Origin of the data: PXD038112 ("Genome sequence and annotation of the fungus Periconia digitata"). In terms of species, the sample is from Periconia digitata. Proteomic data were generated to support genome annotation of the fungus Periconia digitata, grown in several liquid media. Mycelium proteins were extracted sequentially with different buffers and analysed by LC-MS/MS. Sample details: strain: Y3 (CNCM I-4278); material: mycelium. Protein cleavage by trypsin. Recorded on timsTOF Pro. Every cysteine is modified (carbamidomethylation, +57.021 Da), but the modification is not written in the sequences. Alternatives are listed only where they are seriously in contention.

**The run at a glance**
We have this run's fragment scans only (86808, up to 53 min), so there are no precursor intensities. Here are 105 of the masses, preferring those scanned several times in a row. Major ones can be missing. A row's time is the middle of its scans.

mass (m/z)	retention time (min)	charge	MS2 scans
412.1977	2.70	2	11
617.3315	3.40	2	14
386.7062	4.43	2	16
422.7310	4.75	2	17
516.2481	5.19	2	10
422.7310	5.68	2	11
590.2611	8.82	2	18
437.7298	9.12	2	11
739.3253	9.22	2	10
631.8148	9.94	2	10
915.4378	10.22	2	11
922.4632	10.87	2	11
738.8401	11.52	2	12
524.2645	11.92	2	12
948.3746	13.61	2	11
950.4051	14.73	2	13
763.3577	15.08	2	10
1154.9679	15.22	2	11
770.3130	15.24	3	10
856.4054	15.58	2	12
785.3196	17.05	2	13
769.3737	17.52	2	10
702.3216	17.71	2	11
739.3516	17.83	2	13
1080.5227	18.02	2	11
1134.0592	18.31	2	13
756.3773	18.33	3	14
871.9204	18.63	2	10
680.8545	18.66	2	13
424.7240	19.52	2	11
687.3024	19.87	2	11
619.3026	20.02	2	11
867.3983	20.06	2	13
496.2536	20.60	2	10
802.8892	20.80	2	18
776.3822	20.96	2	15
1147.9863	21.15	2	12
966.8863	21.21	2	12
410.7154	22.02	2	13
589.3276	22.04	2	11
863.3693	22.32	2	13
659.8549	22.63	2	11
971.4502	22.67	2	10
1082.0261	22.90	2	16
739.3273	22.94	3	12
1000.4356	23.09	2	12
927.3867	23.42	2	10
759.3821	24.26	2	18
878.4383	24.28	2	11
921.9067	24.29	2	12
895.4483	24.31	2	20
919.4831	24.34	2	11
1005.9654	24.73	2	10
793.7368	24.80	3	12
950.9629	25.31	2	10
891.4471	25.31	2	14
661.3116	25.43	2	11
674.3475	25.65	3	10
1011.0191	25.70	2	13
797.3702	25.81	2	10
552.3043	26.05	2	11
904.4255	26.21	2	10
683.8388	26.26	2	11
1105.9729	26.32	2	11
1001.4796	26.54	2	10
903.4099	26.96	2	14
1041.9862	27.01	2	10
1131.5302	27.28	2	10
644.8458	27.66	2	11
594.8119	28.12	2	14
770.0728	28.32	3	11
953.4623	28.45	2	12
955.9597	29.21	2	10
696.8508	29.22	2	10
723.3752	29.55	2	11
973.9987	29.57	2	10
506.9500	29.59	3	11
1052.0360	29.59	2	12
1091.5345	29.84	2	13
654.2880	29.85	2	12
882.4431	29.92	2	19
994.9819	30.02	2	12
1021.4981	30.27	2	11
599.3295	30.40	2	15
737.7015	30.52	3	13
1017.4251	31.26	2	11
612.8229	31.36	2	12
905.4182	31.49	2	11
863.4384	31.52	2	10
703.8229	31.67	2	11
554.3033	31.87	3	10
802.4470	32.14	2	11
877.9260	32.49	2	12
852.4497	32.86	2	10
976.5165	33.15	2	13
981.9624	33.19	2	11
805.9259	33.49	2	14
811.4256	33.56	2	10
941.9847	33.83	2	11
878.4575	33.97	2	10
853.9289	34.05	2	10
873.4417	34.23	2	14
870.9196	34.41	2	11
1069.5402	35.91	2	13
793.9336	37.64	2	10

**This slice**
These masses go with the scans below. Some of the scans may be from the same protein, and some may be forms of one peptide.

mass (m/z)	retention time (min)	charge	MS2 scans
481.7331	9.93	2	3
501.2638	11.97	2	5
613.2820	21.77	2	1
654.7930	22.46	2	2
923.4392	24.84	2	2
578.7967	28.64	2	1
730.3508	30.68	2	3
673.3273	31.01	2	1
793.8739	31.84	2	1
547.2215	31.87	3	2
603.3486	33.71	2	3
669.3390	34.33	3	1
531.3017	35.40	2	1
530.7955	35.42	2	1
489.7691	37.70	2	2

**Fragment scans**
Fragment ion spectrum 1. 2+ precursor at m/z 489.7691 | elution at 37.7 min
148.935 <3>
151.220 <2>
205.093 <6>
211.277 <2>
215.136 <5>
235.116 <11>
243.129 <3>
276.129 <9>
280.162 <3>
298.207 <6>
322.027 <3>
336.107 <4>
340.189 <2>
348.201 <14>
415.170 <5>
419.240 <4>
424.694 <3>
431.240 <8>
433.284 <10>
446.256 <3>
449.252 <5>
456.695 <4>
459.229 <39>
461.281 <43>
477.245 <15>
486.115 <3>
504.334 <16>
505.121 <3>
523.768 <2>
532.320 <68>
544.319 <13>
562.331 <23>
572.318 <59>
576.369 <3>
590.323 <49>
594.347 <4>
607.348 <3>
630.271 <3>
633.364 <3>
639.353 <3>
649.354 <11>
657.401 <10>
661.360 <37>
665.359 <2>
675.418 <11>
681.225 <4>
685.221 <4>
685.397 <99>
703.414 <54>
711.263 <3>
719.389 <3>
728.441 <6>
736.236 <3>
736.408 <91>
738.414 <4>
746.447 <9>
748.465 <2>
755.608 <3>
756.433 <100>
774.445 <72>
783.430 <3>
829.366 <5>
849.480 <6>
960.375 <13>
ID: ELPHLLAW
Assignment confidence: 0.99
Next best: none close
Assigned peaks:
205.093 → y1
215.136 → a2
235.116 → internal PH
243.129 → b2
276.129 → y2
340.189 → b3
348.201 → internal LPH
459.229 → b4-H2O
461.281 → internal LPHL
477.245 → b4
532.320 → internal PHLLA
562.331 → a5
572.318 → b5-H2O
590.323 → b5
639.353 → y5
675.418 → a6
685.397 → b6-H2O
703.414 → b6
736.408 → y6
746.447 → a7
756.433 → b7-H2O
774.445 → b7
849.480 → y7

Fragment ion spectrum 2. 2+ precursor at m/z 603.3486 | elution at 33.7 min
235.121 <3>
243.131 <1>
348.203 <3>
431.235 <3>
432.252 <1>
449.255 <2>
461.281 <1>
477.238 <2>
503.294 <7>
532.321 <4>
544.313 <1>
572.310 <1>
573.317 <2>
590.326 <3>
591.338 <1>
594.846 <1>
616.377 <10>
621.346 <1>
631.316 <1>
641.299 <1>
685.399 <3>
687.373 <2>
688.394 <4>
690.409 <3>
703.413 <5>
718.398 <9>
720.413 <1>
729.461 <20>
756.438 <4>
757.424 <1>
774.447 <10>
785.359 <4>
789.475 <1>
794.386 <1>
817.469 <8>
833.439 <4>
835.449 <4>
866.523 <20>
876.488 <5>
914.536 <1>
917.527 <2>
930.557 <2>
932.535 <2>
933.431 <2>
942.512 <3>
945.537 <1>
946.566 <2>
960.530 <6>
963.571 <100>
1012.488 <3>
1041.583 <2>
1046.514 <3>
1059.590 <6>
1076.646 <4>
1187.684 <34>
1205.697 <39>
Relative to scan 1, this peptide measures about 227.16 Da heavier. The peaks in common include that scan's b2, b4, b5, b6 and b7. Shifted by that mass: scan 1's y1 to 432.252 (y3 here), y2 to 503.294 (y4 here), y5 to 866.523 (y7 here), y6 to 963.571 (y8 here), y7 to 1076.646 (y9 here).
ID: ELPHLLAWVK
Assignment confidence: 0.99
Next best: none close
Assigned peaks:
243.131 → b2
348.203 → internal LPH
432.252 → y3
461.281 → internal LPHL
477.238 → b4
503.294 → y4
532.321 → internal PHLLA
572.310 → b5-H2O
590.326 → b5
594.846 → precursor-NH3^2
616.377 → y5
685.399 → b6-H2O
703.413 → b6
718.398 → internal PHLLAW
729.461 → y6
756.438 → b7-H2O
774.447 → b7
866.523 → y7
932.535 → a8
942.512 → b8-H2O
960.530 → b8
963.571 → y8
1041.583 → b9-H2O
1059.590 → b9
1076.646 → y9
1205.697 → precursor

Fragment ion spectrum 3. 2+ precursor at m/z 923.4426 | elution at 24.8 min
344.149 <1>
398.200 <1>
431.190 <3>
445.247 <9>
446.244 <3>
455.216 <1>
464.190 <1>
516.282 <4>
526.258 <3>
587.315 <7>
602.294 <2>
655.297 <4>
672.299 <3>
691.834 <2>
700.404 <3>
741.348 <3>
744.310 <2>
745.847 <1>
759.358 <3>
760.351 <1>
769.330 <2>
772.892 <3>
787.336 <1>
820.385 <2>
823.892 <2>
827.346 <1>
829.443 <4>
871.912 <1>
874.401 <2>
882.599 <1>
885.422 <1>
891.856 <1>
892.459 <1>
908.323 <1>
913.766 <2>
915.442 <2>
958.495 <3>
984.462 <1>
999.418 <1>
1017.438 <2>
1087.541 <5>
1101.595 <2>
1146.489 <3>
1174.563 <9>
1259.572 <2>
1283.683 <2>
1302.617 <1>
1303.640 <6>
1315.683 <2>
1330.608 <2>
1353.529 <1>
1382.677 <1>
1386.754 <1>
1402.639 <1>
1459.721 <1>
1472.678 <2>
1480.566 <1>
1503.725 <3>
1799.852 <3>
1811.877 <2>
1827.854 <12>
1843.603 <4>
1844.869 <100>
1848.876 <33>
ID: SANASLQSEEELAAAAQR
Assignment confidence: 0.99
Next best: none close
Assigned peaks:
344.149 → b4
431.190 → b5
445.247 → y4
516.282 → y5
526.258 → b6-H2O
587.315 → y6
655.297 → b7-NH3
700.404 → y7
741.348 → b8-H2O
759.358 → b8
829.443 → y8
958.495 → y9
999.418 → b10-H2O
1017.438 → b10
1087.541 → y10
1146.489 → b11
1174.563 → y11
1259.572 → b12
1302.617 → y12
1330.608 → b13
1472.678 → b15

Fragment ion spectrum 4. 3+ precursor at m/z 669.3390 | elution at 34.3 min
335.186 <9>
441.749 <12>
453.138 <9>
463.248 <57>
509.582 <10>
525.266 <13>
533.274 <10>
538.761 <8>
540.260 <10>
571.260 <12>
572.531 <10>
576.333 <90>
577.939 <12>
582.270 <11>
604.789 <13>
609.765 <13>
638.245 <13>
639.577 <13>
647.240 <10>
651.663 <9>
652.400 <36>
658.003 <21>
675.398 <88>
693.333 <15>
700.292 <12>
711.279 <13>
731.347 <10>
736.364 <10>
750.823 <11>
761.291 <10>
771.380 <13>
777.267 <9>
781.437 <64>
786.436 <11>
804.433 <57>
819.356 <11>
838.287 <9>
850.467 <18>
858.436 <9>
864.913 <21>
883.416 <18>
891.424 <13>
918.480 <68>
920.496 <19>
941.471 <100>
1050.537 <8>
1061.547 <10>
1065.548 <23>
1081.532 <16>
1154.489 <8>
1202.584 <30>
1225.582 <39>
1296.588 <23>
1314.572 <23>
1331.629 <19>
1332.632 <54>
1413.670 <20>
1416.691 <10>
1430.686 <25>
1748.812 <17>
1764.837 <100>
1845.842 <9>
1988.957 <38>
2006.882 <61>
ID: KIPEALECFNEVIQSTK
Assignment confidence: 0.99
Next best: none close
Assigned peaks:
335.186 → y3
463.248 → y4
533.274 → y9^2
540.260 → internal PEALE
576.333 → y5
604.789 → y10-NH3^2
652.400 → b6
675.398 → y6
700.292 → internal PEALEC
781.437 → b7
786.436 → y7-H2O
804.433 → y7
918.480 → y8
941.471 → b8
1065.548 → y9
1202.584 → b10
1225.582 → y10
1314.572 → b11-NH3
1331.629 → b11
1413.670 → b12-NH3
1430.686 → b12
1764.837 → y15

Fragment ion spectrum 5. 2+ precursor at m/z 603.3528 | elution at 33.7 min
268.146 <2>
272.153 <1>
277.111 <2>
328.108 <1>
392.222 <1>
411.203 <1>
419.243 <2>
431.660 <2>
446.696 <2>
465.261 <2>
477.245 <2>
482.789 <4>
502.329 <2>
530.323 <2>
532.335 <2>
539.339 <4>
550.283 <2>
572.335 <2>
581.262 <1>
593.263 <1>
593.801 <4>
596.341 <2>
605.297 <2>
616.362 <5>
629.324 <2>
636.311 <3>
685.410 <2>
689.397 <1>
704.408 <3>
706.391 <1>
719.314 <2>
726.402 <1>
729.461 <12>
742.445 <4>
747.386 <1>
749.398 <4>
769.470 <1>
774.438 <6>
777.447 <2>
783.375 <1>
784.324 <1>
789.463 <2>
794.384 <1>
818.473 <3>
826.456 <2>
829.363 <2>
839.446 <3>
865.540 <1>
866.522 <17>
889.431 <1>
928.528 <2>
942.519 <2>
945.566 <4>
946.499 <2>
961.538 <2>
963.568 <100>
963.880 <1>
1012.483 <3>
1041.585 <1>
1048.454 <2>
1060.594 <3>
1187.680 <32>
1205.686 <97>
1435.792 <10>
Same precursor as scan 2 and at about the same time. Shared peaks include scan 2's b4, b7, y6, y7 and y8.
ID: ELPHLLAWVK
Assignment confidence: 0.90
Next best: none close
Assigned peaks:
477.245 → b4
530.323 → y9-NH3^2
685.410 → b6-H2O
729.461 → y6
774.438 → b7
866.522 → y7
942.519 → b8-H2O
963.568 → y8
1041.585 → b9-H2O

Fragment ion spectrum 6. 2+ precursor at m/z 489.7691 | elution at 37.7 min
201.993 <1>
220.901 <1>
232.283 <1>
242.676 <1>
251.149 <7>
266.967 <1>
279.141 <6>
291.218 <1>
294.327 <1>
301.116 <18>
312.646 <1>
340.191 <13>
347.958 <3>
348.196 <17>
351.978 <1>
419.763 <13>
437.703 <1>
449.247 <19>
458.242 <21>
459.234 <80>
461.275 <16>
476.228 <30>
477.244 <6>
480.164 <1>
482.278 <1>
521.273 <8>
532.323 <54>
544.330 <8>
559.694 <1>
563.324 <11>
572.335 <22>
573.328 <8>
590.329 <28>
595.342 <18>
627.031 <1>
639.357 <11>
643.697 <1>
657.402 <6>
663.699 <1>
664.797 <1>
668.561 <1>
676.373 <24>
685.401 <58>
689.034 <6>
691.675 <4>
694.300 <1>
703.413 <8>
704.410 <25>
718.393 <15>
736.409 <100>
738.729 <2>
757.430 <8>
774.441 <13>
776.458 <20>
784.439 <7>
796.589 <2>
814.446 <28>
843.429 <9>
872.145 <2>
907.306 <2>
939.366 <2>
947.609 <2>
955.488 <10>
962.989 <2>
The same precursor as scan 1 and at about the same time. Recurring here: that scan's b3, b4, b5, b6, b7, y5 and y6.
ID: ELPHLLAW
Assignment confidence: 0.99
Next best: none close
Assigned peaks:
340.191 → b3
449.247 → a4
459.234 → b4-H2O
477.244 → b4
532.323 → internal PHLLA
590.329 → b5
639.357 → y5
685.401 → b6-H2O
703.413 → b6
736.409 → y6
774.441 → b7

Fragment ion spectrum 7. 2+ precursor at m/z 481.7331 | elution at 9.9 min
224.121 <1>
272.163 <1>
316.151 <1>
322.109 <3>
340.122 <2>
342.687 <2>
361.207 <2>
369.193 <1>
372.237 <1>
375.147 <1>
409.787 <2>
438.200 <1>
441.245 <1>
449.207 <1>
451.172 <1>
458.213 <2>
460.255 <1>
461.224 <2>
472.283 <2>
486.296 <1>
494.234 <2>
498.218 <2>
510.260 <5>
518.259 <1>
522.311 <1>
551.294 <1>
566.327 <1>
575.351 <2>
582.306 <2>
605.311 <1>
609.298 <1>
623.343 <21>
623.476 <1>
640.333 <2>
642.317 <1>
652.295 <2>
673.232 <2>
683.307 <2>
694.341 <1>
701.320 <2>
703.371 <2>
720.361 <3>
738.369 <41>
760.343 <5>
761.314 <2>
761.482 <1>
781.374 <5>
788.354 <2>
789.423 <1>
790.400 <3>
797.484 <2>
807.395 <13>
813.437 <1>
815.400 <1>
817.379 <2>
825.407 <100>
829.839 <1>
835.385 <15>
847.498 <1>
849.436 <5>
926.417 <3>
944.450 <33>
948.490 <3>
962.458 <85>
ID: HSDIFTSR
Assignment confidence: 0.99
Next best: none close
Assigned peaks:
322.109 → b3-H2O
340.122 → b3
510.260 → y4
623.343 → y5
683.307 → b6-H2O
701.320 → b6
720.361 → y6-H2O
738.369 → y6
788.354 → b7
807.395 → y7-H2O
825.407 → y7
962.458 → precursor

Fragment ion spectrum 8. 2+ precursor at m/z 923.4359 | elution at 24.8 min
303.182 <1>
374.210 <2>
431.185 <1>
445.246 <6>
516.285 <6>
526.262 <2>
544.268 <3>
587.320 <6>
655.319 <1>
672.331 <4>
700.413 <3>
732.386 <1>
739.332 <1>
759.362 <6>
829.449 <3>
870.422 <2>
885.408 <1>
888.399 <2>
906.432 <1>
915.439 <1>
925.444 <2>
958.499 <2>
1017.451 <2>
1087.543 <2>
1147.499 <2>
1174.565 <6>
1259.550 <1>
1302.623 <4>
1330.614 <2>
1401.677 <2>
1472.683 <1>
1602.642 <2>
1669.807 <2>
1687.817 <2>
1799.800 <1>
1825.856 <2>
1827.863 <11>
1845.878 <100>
Same precursor as scan 3 and at about the same time. Shared peaks include scan 3's y5, y6, y7, y8, y9, y10, y11 and y12.
ID: SANASLQSEEELAAAAQR
Assignment confidence: 0.99
Next best: none close
Assigned peaks:
303.182 → y2
374.210 → y3
431.185 → b5
445.246 → y4
516.285 → y5
526.262 → b6-H2O
544.268 → b6
587.320 → y6
672.331 → b7
700.413 → y7
759.362 → b8
829.449 → y8
888.399 → b9
958.499 → y9
1017.451 → b10
1087.543 → y10
1174.565 → y11
1259.550 → b12
1302.623 → y12
1330.614 → b13
1401.677 → b14
1472.683 → b15
1669.807 → y16-H2O
1687.817 → y16
1845.878 → precursor

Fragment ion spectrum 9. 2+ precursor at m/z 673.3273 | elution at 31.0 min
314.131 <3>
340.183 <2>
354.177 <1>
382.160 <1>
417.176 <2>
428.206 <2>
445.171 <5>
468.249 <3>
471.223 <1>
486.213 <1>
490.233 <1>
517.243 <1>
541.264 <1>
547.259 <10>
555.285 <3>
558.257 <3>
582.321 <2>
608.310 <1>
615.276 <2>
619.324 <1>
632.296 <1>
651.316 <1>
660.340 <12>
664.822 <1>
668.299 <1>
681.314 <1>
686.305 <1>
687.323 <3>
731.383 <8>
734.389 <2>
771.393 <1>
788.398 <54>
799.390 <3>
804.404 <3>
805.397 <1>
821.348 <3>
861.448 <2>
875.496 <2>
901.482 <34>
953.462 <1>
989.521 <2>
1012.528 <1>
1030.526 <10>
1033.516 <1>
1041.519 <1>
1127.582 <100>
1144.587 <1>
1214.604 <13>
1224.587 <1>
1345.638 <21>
ID: MSPELGAIGWER
Assignment confidence: 0.99
Next best: none close
Assigned peaks:
314.131 → internal SPE
340.183 → internal PEL
417.176 → a4
445.171 → b4
490.233 → y3
547.259 → y4
555.285 → y10-H2O^2
558.257 → b5
615.276 → b6
660.340 → y5
664.822 → precursor-NH3^2
668.299 → b7-H2O
686.305 → b7
731.383 → y6
788.398 → y7
799.390 → b8
901.482 → y8
1012.528 → y9-H2O
1030.526 → y9
1127.582 → y10
1214.604 → y11
1345.638 → precursor

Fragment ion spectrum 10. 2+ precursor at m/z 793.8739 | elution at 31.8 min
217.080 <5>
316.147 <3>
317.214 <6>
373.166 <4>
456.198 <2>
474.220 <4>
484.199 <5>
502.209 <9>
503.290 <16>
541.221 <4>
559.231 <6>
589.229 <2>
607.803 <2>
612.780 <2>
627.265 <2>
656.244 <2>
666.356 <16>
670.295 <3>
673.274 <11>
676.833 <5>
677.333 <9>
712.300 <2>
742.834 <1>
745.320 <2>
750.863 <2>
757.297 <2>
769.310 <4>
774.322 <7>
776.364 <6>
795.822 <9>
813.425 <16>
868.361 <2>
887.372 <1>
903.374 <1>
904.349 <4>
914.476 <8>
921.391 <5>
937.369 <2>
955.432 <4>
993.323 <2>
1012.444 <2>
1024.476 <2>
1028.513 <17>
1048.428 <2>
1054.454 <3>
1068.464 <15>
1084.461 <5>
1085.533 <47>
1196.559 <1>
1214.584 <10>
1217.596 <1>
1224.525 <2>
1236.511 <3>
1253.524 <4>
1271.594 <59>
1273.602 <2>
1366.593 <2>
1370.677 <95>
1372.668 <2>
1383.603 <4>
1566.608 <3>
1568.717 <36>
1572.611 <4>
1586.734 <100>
ID: SEVGEGNTFYWIGK
Assignment confidence: 0.99
Next best: none close
Assigned peaks:
217.080 → b2
316.147 → b3
317.214 → y3
373.166 → b4
484.199 → b5-H2O
502.209 → b5
503.290 → y4
541.221 → b6-H2O
559.231 → b6
607.803 → y10^2
656.244 → b7-NH3
666.356 → y5
673.274 → b7
676.833 → y12-H2O^2
677.333 → y12-NH3^2
757.297 → b8-NH3
774.322 → b8
813.425 → y6
903.374 → b9-H2O
904.349 → b9-NH3
914.476 → y7
921.391 → b9
1028.513 → y8
1084.461 → b10
1085.533 → y9
1196.559 → y10-H2O
1214.584 → y10
1253.524 → b11-NH3
1271.594 → y11
1366.593 → b12-NH3
1370.677 → y12
1383.603 → b12
1586.734 → precursor

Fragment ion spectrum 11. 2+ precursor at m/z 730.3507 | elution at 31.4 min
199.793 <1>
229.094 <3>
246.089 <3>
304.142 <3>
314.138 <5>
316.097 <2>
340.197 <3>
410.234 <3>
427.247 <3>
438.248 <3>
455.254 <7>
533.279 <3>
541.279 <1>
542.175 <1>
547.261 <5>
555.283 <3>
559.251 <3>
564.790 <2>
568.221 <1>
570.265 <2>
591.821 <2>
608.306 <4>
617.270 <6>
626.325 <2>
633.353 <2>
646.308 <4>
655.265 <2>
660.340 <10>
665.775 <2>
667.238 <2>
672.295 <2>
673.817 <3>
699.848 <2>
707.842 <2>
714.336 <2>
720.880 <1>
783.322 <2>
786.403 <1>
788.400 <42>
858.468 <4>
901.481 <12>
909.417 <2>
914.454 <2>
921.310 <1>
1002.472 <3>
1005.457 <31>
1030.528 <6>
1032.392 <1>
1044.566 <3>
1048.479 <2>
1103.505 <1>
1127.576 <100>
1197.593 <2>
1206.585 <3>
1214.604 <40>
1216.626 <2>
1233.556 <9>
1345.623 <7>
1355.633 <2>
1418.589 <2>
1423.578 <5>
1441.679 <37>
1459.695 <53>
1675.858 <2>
Against scan 9, the neutral mass is about 114.05 Da heavier. The peaks in common include that scan's y4, y5, y7, y8, y9, y10 and y11. Moved by the same mass: that scan's b5 to 672.295 (b6 here).
ID: NMSPELGAIGWER
Assignment confidence: 0.99
Next best: none close
Assigned peaks:
246.089 → b2
316.097 → b3-NH3
547.261 → y4
555.283 → y10-H2O^2
655.265 → b6-NH3
660.340 → y5
672.295 → b6
783.322 → b8-NH3
788.400 → y7
901.481 → y8
1030.528 → y9
1127.576 → y10
1197.593 → y11-NH3
1214.604 → y11
1459.695 → precursor

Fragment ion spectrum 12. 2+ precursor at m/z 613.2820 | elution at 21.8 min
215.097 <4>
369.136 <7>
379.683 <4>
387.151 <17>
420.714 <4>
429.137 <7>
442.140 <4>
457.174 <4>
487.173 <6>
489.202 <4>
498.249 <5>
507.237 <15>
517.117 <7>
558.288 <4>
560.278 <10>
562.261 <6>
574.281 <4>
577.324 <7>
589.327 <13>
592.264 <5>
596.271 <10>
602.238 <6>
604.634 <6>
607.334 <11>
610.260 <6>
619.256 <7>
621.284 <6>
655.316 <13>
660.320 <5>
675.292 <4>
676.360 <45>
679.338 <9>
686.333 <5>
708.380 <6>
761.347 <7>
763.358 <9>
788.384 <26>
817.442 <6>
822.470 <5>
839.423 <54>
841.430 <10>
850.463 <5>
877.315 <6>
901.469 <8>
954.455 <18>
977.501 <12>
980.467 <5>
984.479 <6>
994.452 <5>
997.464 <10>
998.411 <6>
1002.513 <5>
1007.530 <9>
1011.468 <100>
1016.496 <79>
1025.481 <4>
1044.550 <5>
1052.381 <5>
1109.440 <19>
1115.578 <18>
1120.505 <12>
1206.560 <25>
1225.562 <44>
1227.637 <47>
ID: DVGDYSVTVDR
Assignment confidence: 0.99
Next best: none close
Assigned peaks:
369.136 → b4-H2O
387.151 → b4
589.327 → y5
676.360 → y6
839.423 → y7
954.455 → y8
994.452 → y9-NH3
1011.468 → y9
1225.562 → precursor

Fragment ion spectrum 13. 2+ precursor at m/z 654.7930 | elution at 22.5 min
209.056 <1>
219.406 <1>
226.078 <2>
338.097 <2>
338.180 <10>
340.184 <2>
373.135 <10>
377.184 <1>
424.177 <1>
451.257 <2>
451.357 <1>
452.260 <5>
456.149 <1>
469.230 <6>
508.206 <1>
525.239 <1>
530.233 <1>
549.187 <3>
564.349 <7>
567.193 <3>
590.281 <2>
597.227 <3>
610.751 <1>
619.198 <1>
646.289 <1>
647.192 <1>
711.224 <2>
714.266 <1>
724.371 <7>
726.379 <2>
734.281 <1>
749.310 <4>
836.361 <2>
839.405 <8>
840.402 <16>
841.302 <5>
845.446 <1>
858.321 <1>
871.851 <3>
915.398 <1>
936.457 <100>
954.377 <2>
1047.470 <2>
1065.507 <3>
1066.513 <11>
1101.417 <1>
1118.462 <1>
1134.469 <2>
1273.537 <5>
ID: ENEPDCLIYR
Assignment confidence: 0.99
Next best: none close
Assigned peaks:
226.078 → b2-H2O
338.180 → y2
373.135 → b3
564.349 → y4
590.281 → y9^2
646.289 → precursor-NH3^2
724.371 → y5
839.405 → y6
841.302 → b7-NH3
858.321 → b7
936.457 → y7
954.377 → b8-NH3
1065.507 → y8
1134.469 → b9

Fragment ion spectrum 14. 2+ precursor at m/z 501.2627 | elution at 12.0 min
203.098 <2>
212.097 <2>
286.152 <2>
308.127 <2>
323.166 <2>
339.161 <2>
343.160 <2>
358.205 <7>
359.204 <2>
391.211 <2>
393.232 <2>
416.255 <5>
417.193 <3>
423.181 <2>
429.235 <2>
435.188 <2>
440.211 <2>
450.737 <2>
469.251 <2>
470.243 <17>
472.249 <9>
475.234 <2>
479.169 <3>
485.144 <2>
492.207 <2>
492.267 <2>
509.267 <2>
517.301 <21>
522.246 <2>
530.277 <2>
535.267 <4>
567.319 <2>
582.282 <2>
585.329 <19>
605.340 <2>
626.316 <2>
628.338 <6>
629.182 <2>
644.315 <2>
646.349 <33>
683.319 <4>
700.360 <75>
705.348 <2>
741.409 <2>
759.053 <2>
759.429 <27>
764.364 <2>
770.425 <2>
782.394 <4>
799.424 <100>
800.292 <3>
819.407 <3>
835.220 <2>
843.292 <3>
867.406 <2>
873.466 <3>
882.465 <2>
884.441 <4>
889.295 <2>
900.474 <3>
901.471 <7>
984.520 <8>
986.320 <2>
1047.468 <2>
ID: TTVDINPNK
Assignment confidence: 0.99
Next best: none close
Assigned peaks:
203.098 → b2
343.160 → internal DIN
358.205 → y3
391.211 → y7-H2O^2
417.193 → b4
440.211 → internal DINP
450.737 → y8^2
472.249 → y4
530.277 → b5
585.329 → y5
626.316 → b6-H2O
644.315 → b6
683.319 → y6-NH3
700.360 → y6
782.394 → y7-NH3
799.424 → y7
882.465 → y8-H2O
900.474 → y8

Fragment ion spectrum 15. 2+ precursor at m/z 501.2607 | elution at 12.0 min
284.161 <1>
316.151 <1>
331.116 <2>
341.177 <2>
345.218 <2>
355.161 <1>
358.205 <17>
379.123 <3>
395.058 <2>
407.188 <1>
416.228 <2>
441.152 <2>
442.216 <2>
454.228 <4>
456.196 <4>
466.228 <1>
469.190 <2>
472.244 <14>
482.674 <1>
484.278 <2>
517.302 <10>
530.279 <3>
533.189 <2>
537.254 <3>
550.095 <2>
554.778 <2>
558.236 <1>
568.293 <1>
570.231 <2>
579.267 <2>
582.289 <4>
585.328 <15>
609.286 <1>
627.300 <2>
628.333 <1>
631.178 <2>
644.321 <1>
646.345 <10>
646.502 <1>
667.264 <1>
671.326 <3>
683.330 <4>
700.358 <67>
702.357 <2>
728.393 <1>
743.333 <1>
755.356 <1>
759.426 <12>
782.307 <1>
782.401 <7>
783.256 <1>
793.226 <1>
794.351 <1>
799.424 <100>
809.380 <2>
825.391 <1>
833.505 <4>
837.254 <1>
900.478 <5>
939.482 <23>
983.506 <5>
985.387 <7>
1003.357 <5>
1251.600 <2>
Same precursor as scan 14 and at about the same time. The peaks in common include scan 14's b5, b6, y3, y4, y5, y6, y7 and y8.
ID: TTVDINPNK
Assignment confidence: 0.99
Next best: none close
Assigned peaks:
284.161 → b3-H2O
341.177 → y3-NH3
358.205 → y3
472.244 → y4
530.279 → b5
585.328 → y5
627.300 → b6-NH3
644.321 → b6
683.330 → y6-NH3
700.358 → y6
782.401 → y7-NH3
799.424 → y7
900.478 → y8

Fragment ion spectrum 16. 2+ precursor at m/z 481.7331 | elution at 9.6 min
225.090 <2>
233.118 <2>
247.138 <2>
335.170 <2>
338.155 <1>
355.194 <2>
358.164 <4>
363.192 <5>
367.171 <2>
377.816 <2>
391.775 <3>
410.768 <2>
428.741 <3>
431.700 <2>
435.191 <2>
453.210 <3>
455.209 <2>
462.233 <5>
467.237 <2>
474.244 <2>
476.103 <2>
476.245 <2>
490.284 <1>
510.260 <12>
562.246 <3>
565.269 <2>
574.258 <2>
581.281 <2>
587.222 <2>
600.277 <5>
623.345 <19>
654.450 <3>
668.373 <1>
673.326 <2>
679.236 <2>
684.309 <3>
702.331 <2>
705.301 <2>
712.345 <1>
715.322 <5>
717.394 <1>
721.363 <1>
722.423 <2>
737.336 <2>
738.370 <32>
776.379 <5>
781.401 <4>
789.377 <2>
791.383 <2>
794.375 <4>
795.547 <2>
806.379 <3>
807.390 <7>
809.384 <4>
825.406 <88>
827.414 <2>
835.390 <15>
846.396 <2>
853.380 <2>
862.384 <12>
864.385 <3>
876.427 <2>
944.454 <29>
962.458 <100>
Same precursor as scan 7 and at about the same time. Recurring here: that scan's y4, y5, y6 and y7.
ID: HSDIFTSR
Assignment confidence: 0.99
Next best: none close
Assigned peaks:
363.192 → y3
435.191 → b4-H2O
453.210 → b4
510.260 → y4
600.277 → b5
623.345 → y5
721.363 → y6-NH3
738.370 → y6
807.390 → y7-H2O
825.406 → y7
962.458 → precursor

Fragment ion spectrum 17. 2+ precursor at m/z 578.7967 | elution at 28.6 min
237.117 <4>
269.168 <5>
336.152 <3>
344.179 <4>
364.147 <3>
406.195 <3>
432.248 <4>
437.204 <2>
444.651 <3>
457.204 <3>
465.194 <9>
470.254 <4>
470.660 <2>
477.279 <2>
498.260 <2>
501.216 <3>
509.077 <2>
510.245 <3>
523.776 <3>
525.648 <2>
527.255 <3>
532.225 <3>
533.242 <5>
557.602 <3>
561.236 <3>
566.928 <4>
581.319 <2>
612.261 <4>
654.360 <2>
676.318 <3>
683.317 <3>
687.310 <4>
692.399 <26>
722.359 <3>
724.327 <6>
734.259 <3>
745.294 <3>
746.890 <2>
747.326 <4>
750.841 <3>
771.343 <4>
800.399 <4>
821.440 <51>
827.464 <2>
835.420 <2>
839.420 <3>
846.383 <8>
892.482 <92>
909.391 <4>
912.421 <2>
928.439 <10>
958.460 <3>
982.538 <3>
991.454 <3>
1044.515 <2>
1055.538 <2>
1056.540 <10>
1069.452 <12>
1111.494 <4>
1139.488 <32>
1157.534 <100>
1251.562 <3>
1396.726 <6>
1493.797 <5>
ID: TYAEIFTGVR
Assignment confidence: 0.80
Next best: none close
Assigned peaks:
237.117 → a2
336.152 → b3
364.147 → internal YAE
432.248 → y4
465.194 → b4
692.399 → y6
821.440 → y7
892.482 → y8
1055.538 → y9

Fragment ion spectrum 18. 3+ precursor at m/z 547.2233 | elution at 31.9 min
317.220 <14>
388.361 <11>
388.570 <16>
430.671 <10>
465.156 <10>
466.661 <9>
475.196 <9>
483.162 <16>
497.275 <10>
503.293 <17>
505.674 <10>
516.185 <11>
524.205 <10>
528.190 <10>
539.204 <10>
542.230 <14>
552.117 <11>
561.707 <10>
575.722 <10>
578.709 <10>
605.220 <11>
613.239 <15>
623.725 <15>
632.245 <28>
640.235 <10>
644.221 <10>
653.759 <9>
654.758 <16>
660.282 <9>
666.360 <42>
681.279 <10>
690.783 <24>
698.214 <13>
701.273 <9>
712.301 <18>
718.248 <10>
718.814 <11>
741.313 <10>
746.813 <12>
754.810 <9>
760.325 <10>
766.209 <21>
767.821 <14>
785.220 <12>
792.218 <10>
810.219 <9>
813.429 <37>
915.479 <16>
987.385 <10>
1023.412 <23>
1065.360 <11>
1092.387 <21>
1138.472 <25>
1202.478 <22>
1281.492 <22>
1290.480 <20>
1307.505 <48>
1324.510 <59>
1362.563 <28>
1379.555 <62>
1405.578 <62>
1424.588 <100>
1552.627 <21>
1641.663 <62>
Compared with scan 10, the neutral mass is about 52.91 Da heavier. Shared peaks include that scan's y3, y4, y5 and y6. Shifted by that mass: that scan's y11 to 1324.510.
ID: SEVGEGNTFYWIGK with an iron(III) ion in place of three protons (+52.911 Da) (unlocalised)
Assignment confidence: 0.90
Next best: none close
Assigned peaks:
317.220 → y3
475.196 → y12^3
503.293 → y4
653.759 → y11-H2O^2
666.360 → y5
712.301 → y12^2
767.821 → y13-H2O^2
810.219 → b8-NH3
813.429 → y6
1307.505 → y11-NH3
1324.510 → y11
1405.578 → y12-H2O
1552.627 → y13

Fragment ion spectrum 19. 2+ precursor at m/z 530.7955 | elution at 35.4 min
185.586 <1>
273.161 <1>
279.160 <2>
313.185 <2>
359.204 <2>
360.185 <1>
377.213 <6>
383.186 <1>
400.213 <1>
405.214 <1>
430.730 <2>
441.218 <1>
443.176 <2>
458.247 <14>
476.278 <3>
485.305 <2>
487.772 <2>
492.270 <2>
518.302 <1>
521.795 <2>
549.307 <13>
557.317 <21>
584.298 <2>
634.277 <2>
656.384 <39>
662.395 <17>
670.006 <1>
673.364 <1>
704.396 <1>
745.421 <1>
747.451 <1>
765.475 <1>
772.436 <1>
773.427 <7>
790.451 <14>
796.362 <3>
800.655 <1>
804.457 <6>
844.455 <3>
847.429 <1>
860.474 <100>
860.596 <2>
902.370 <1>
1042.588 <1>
ID: SIGFVVPWR
Assignment confidence: 0.99
Next best: none close
Assigned peaks:
279.160 → y4^2
405.214 → b4
441.218 → y3-NH3
458.247 → y3
521.795 → precursor-H2O^2
557.317 → y4
656.384 → y5
860.474 → y7

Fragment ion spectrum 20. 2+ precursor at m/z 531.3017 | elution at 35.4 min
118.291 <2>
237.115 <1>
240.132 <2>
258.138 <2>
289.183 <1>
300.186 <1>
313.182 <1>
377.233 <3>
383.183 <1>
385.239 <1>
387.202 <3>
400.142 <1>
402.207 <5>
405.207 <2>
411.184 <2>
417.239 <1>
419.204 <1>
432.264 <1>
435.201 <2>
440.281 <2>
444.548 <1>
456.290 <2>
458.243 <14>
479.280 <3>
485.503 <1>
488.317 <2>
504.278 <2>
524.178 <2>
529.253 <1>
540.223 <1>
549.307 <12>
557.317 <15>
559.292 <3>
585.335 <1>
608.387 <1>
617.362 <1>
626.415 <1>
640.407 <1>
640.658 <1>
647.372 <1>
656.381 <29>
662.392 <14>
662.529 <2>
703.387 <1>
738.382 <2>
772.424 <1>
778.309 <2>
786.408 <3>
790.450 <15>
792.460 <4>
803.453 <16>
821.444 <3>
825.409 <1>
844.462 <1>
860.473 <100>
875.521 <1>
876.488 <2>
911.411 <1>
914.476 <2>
ID: SIGFVVPWR picked at isotope +1
Assignment confidence: 0.99
Next best: none close
Assigned peaks:
240.132 → b3-H2O
258.138 → b3
387.202 → b4-H2O
405.207 → b4
458.243 → y3
504.278 → b5
557.317 → y4
585.335 → b6-H2O
656.381 → y5
803.453 → y6
860.473 → y7

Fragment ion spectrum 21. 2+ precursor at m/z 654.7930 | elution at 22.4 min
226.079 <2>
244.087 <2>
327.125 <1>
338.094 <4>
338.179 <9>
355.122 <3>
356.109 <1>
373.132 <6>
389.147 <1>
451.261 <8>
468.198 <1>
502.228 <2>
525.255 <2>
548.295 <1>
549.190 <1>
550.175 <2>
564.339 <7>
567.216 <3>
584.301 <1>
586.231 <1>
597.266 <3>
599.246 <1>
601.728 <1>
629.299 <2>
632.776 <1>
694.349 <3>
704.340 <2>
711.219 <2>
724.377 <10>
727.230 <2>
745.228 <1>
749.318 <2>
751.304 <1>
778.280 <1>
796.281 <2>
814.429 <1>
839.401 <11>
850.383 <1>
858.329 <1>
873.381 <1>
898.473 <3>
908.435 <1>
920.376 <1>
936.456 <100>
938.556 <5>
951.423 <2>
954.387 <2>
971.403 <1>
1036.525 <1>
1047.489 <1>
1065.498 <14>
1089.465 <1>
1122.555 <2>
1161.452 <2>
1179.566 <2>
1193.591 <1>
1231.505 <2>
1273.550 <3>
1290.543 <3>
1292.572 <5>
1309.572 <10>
The same precursor as scan 13 and at about the same time. Recurring here: scan 13's b3, b7, y2, y4, y5, y6, y7 and y8.
ID: ENEPDCLIYR
Assignment confidence: 0.99
Next best: none close
Assigned peaks:
226.079 → b2-H2O
244.087 → b2
338.179 → y2
355.122 → b3-H2O
356.109 → b3-NH3
373.132 → b3
389.147 → internal DCL
451.261 → y3
502.228 → internal DCLI
564.339 → y4
724.377 → y5
727.230 → b6-H2O
745.228 → b6
839.401 → y6
858.329 → b7
936.456 → y7
954.387 → b8-NH3
971.403 → b8
1047.489 → y8-H2O
1065.498 → y8

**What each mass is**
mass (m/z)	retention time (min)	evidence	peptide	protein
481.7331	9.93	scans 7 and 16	HSDIFTSR	ABM domain-containing protein (A0A9W4U3I8)
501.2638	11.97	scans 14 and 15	TTVDINPNK	ABM domain-containing protein (A0A9W4U3I8)
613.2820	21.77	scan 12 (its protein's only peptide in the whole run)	DVGDYSVTVDR	Uncharacterized protein (A0A9W4UXC8) (rests on one peptide)
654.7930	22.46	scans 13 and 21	ENEPDCLIYR	ABM domain-containing protein (A0A9W4U3I8)
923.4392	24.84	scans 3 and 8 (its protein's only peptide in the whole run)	SANASLQSEEELAAAAQR	Small ribosomal subunit protein bS18m (A0A9W4UFZ5) (rests on one peptide)
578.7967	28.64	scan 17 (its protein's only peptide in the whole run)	TYAEIFTGVR (uncertain)	nicotinate phosphoribosyltransferase (A0A9W4XWE3), if the peptide is right (rests on one peptide)
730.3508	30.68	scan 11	NMSPELGAIGWER	ABM domain-containing protein (A0A9W4U3I8)
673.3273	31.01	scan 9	MSPELGAIGWER	ABM domain-containing protein (A0A9W4U3I8)
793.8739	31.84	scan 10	SEVGEGNTFYWIGK	ABM domain-containing protein (A0A9W4U3I8)
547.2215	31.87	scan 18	SEVGEGNTFYWIGK with an iron(III) ion in place of three protons (+52.911 Da) (unlocalised)	ABM domain-containing protein (A0A9W4U3I8)
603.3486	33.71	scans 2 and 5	ELPHLLAWVK	ABM domain-containing protein (A0A9W4U3I8)
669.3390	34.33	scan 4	KIPEALECFNEVIQSTK	ABM domain-containing protein (A0A9W4U3I8)
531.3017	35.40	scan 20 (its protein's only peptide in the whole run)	SIGFVVPWR picked at isotope +1	Uncharacterized protein (A0A9W4UCL0) (rests on one peptide)
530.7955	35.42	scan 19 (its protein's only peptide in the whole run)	SIGFVVPWR	Uncharacterized protein (A0A9W4UCL0) (rests on one peptide)
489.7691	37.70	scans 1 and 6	ELPHLLAW	ABM domain-containing protein (A0A9W4U3I8)

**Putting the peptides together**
- Scans 1, 2, 4, 5, 6, 7, 9, 10, 11, 13, 14, 15, 16, 18 and 21: 9 peptides of ABM domain-containing protein (PDIGIT_LOCUS2292, A0A9W4U3I8). These scans cover residues 12-46, 50-63, 75-84, 93-100 and 105-117 of its 117 residues.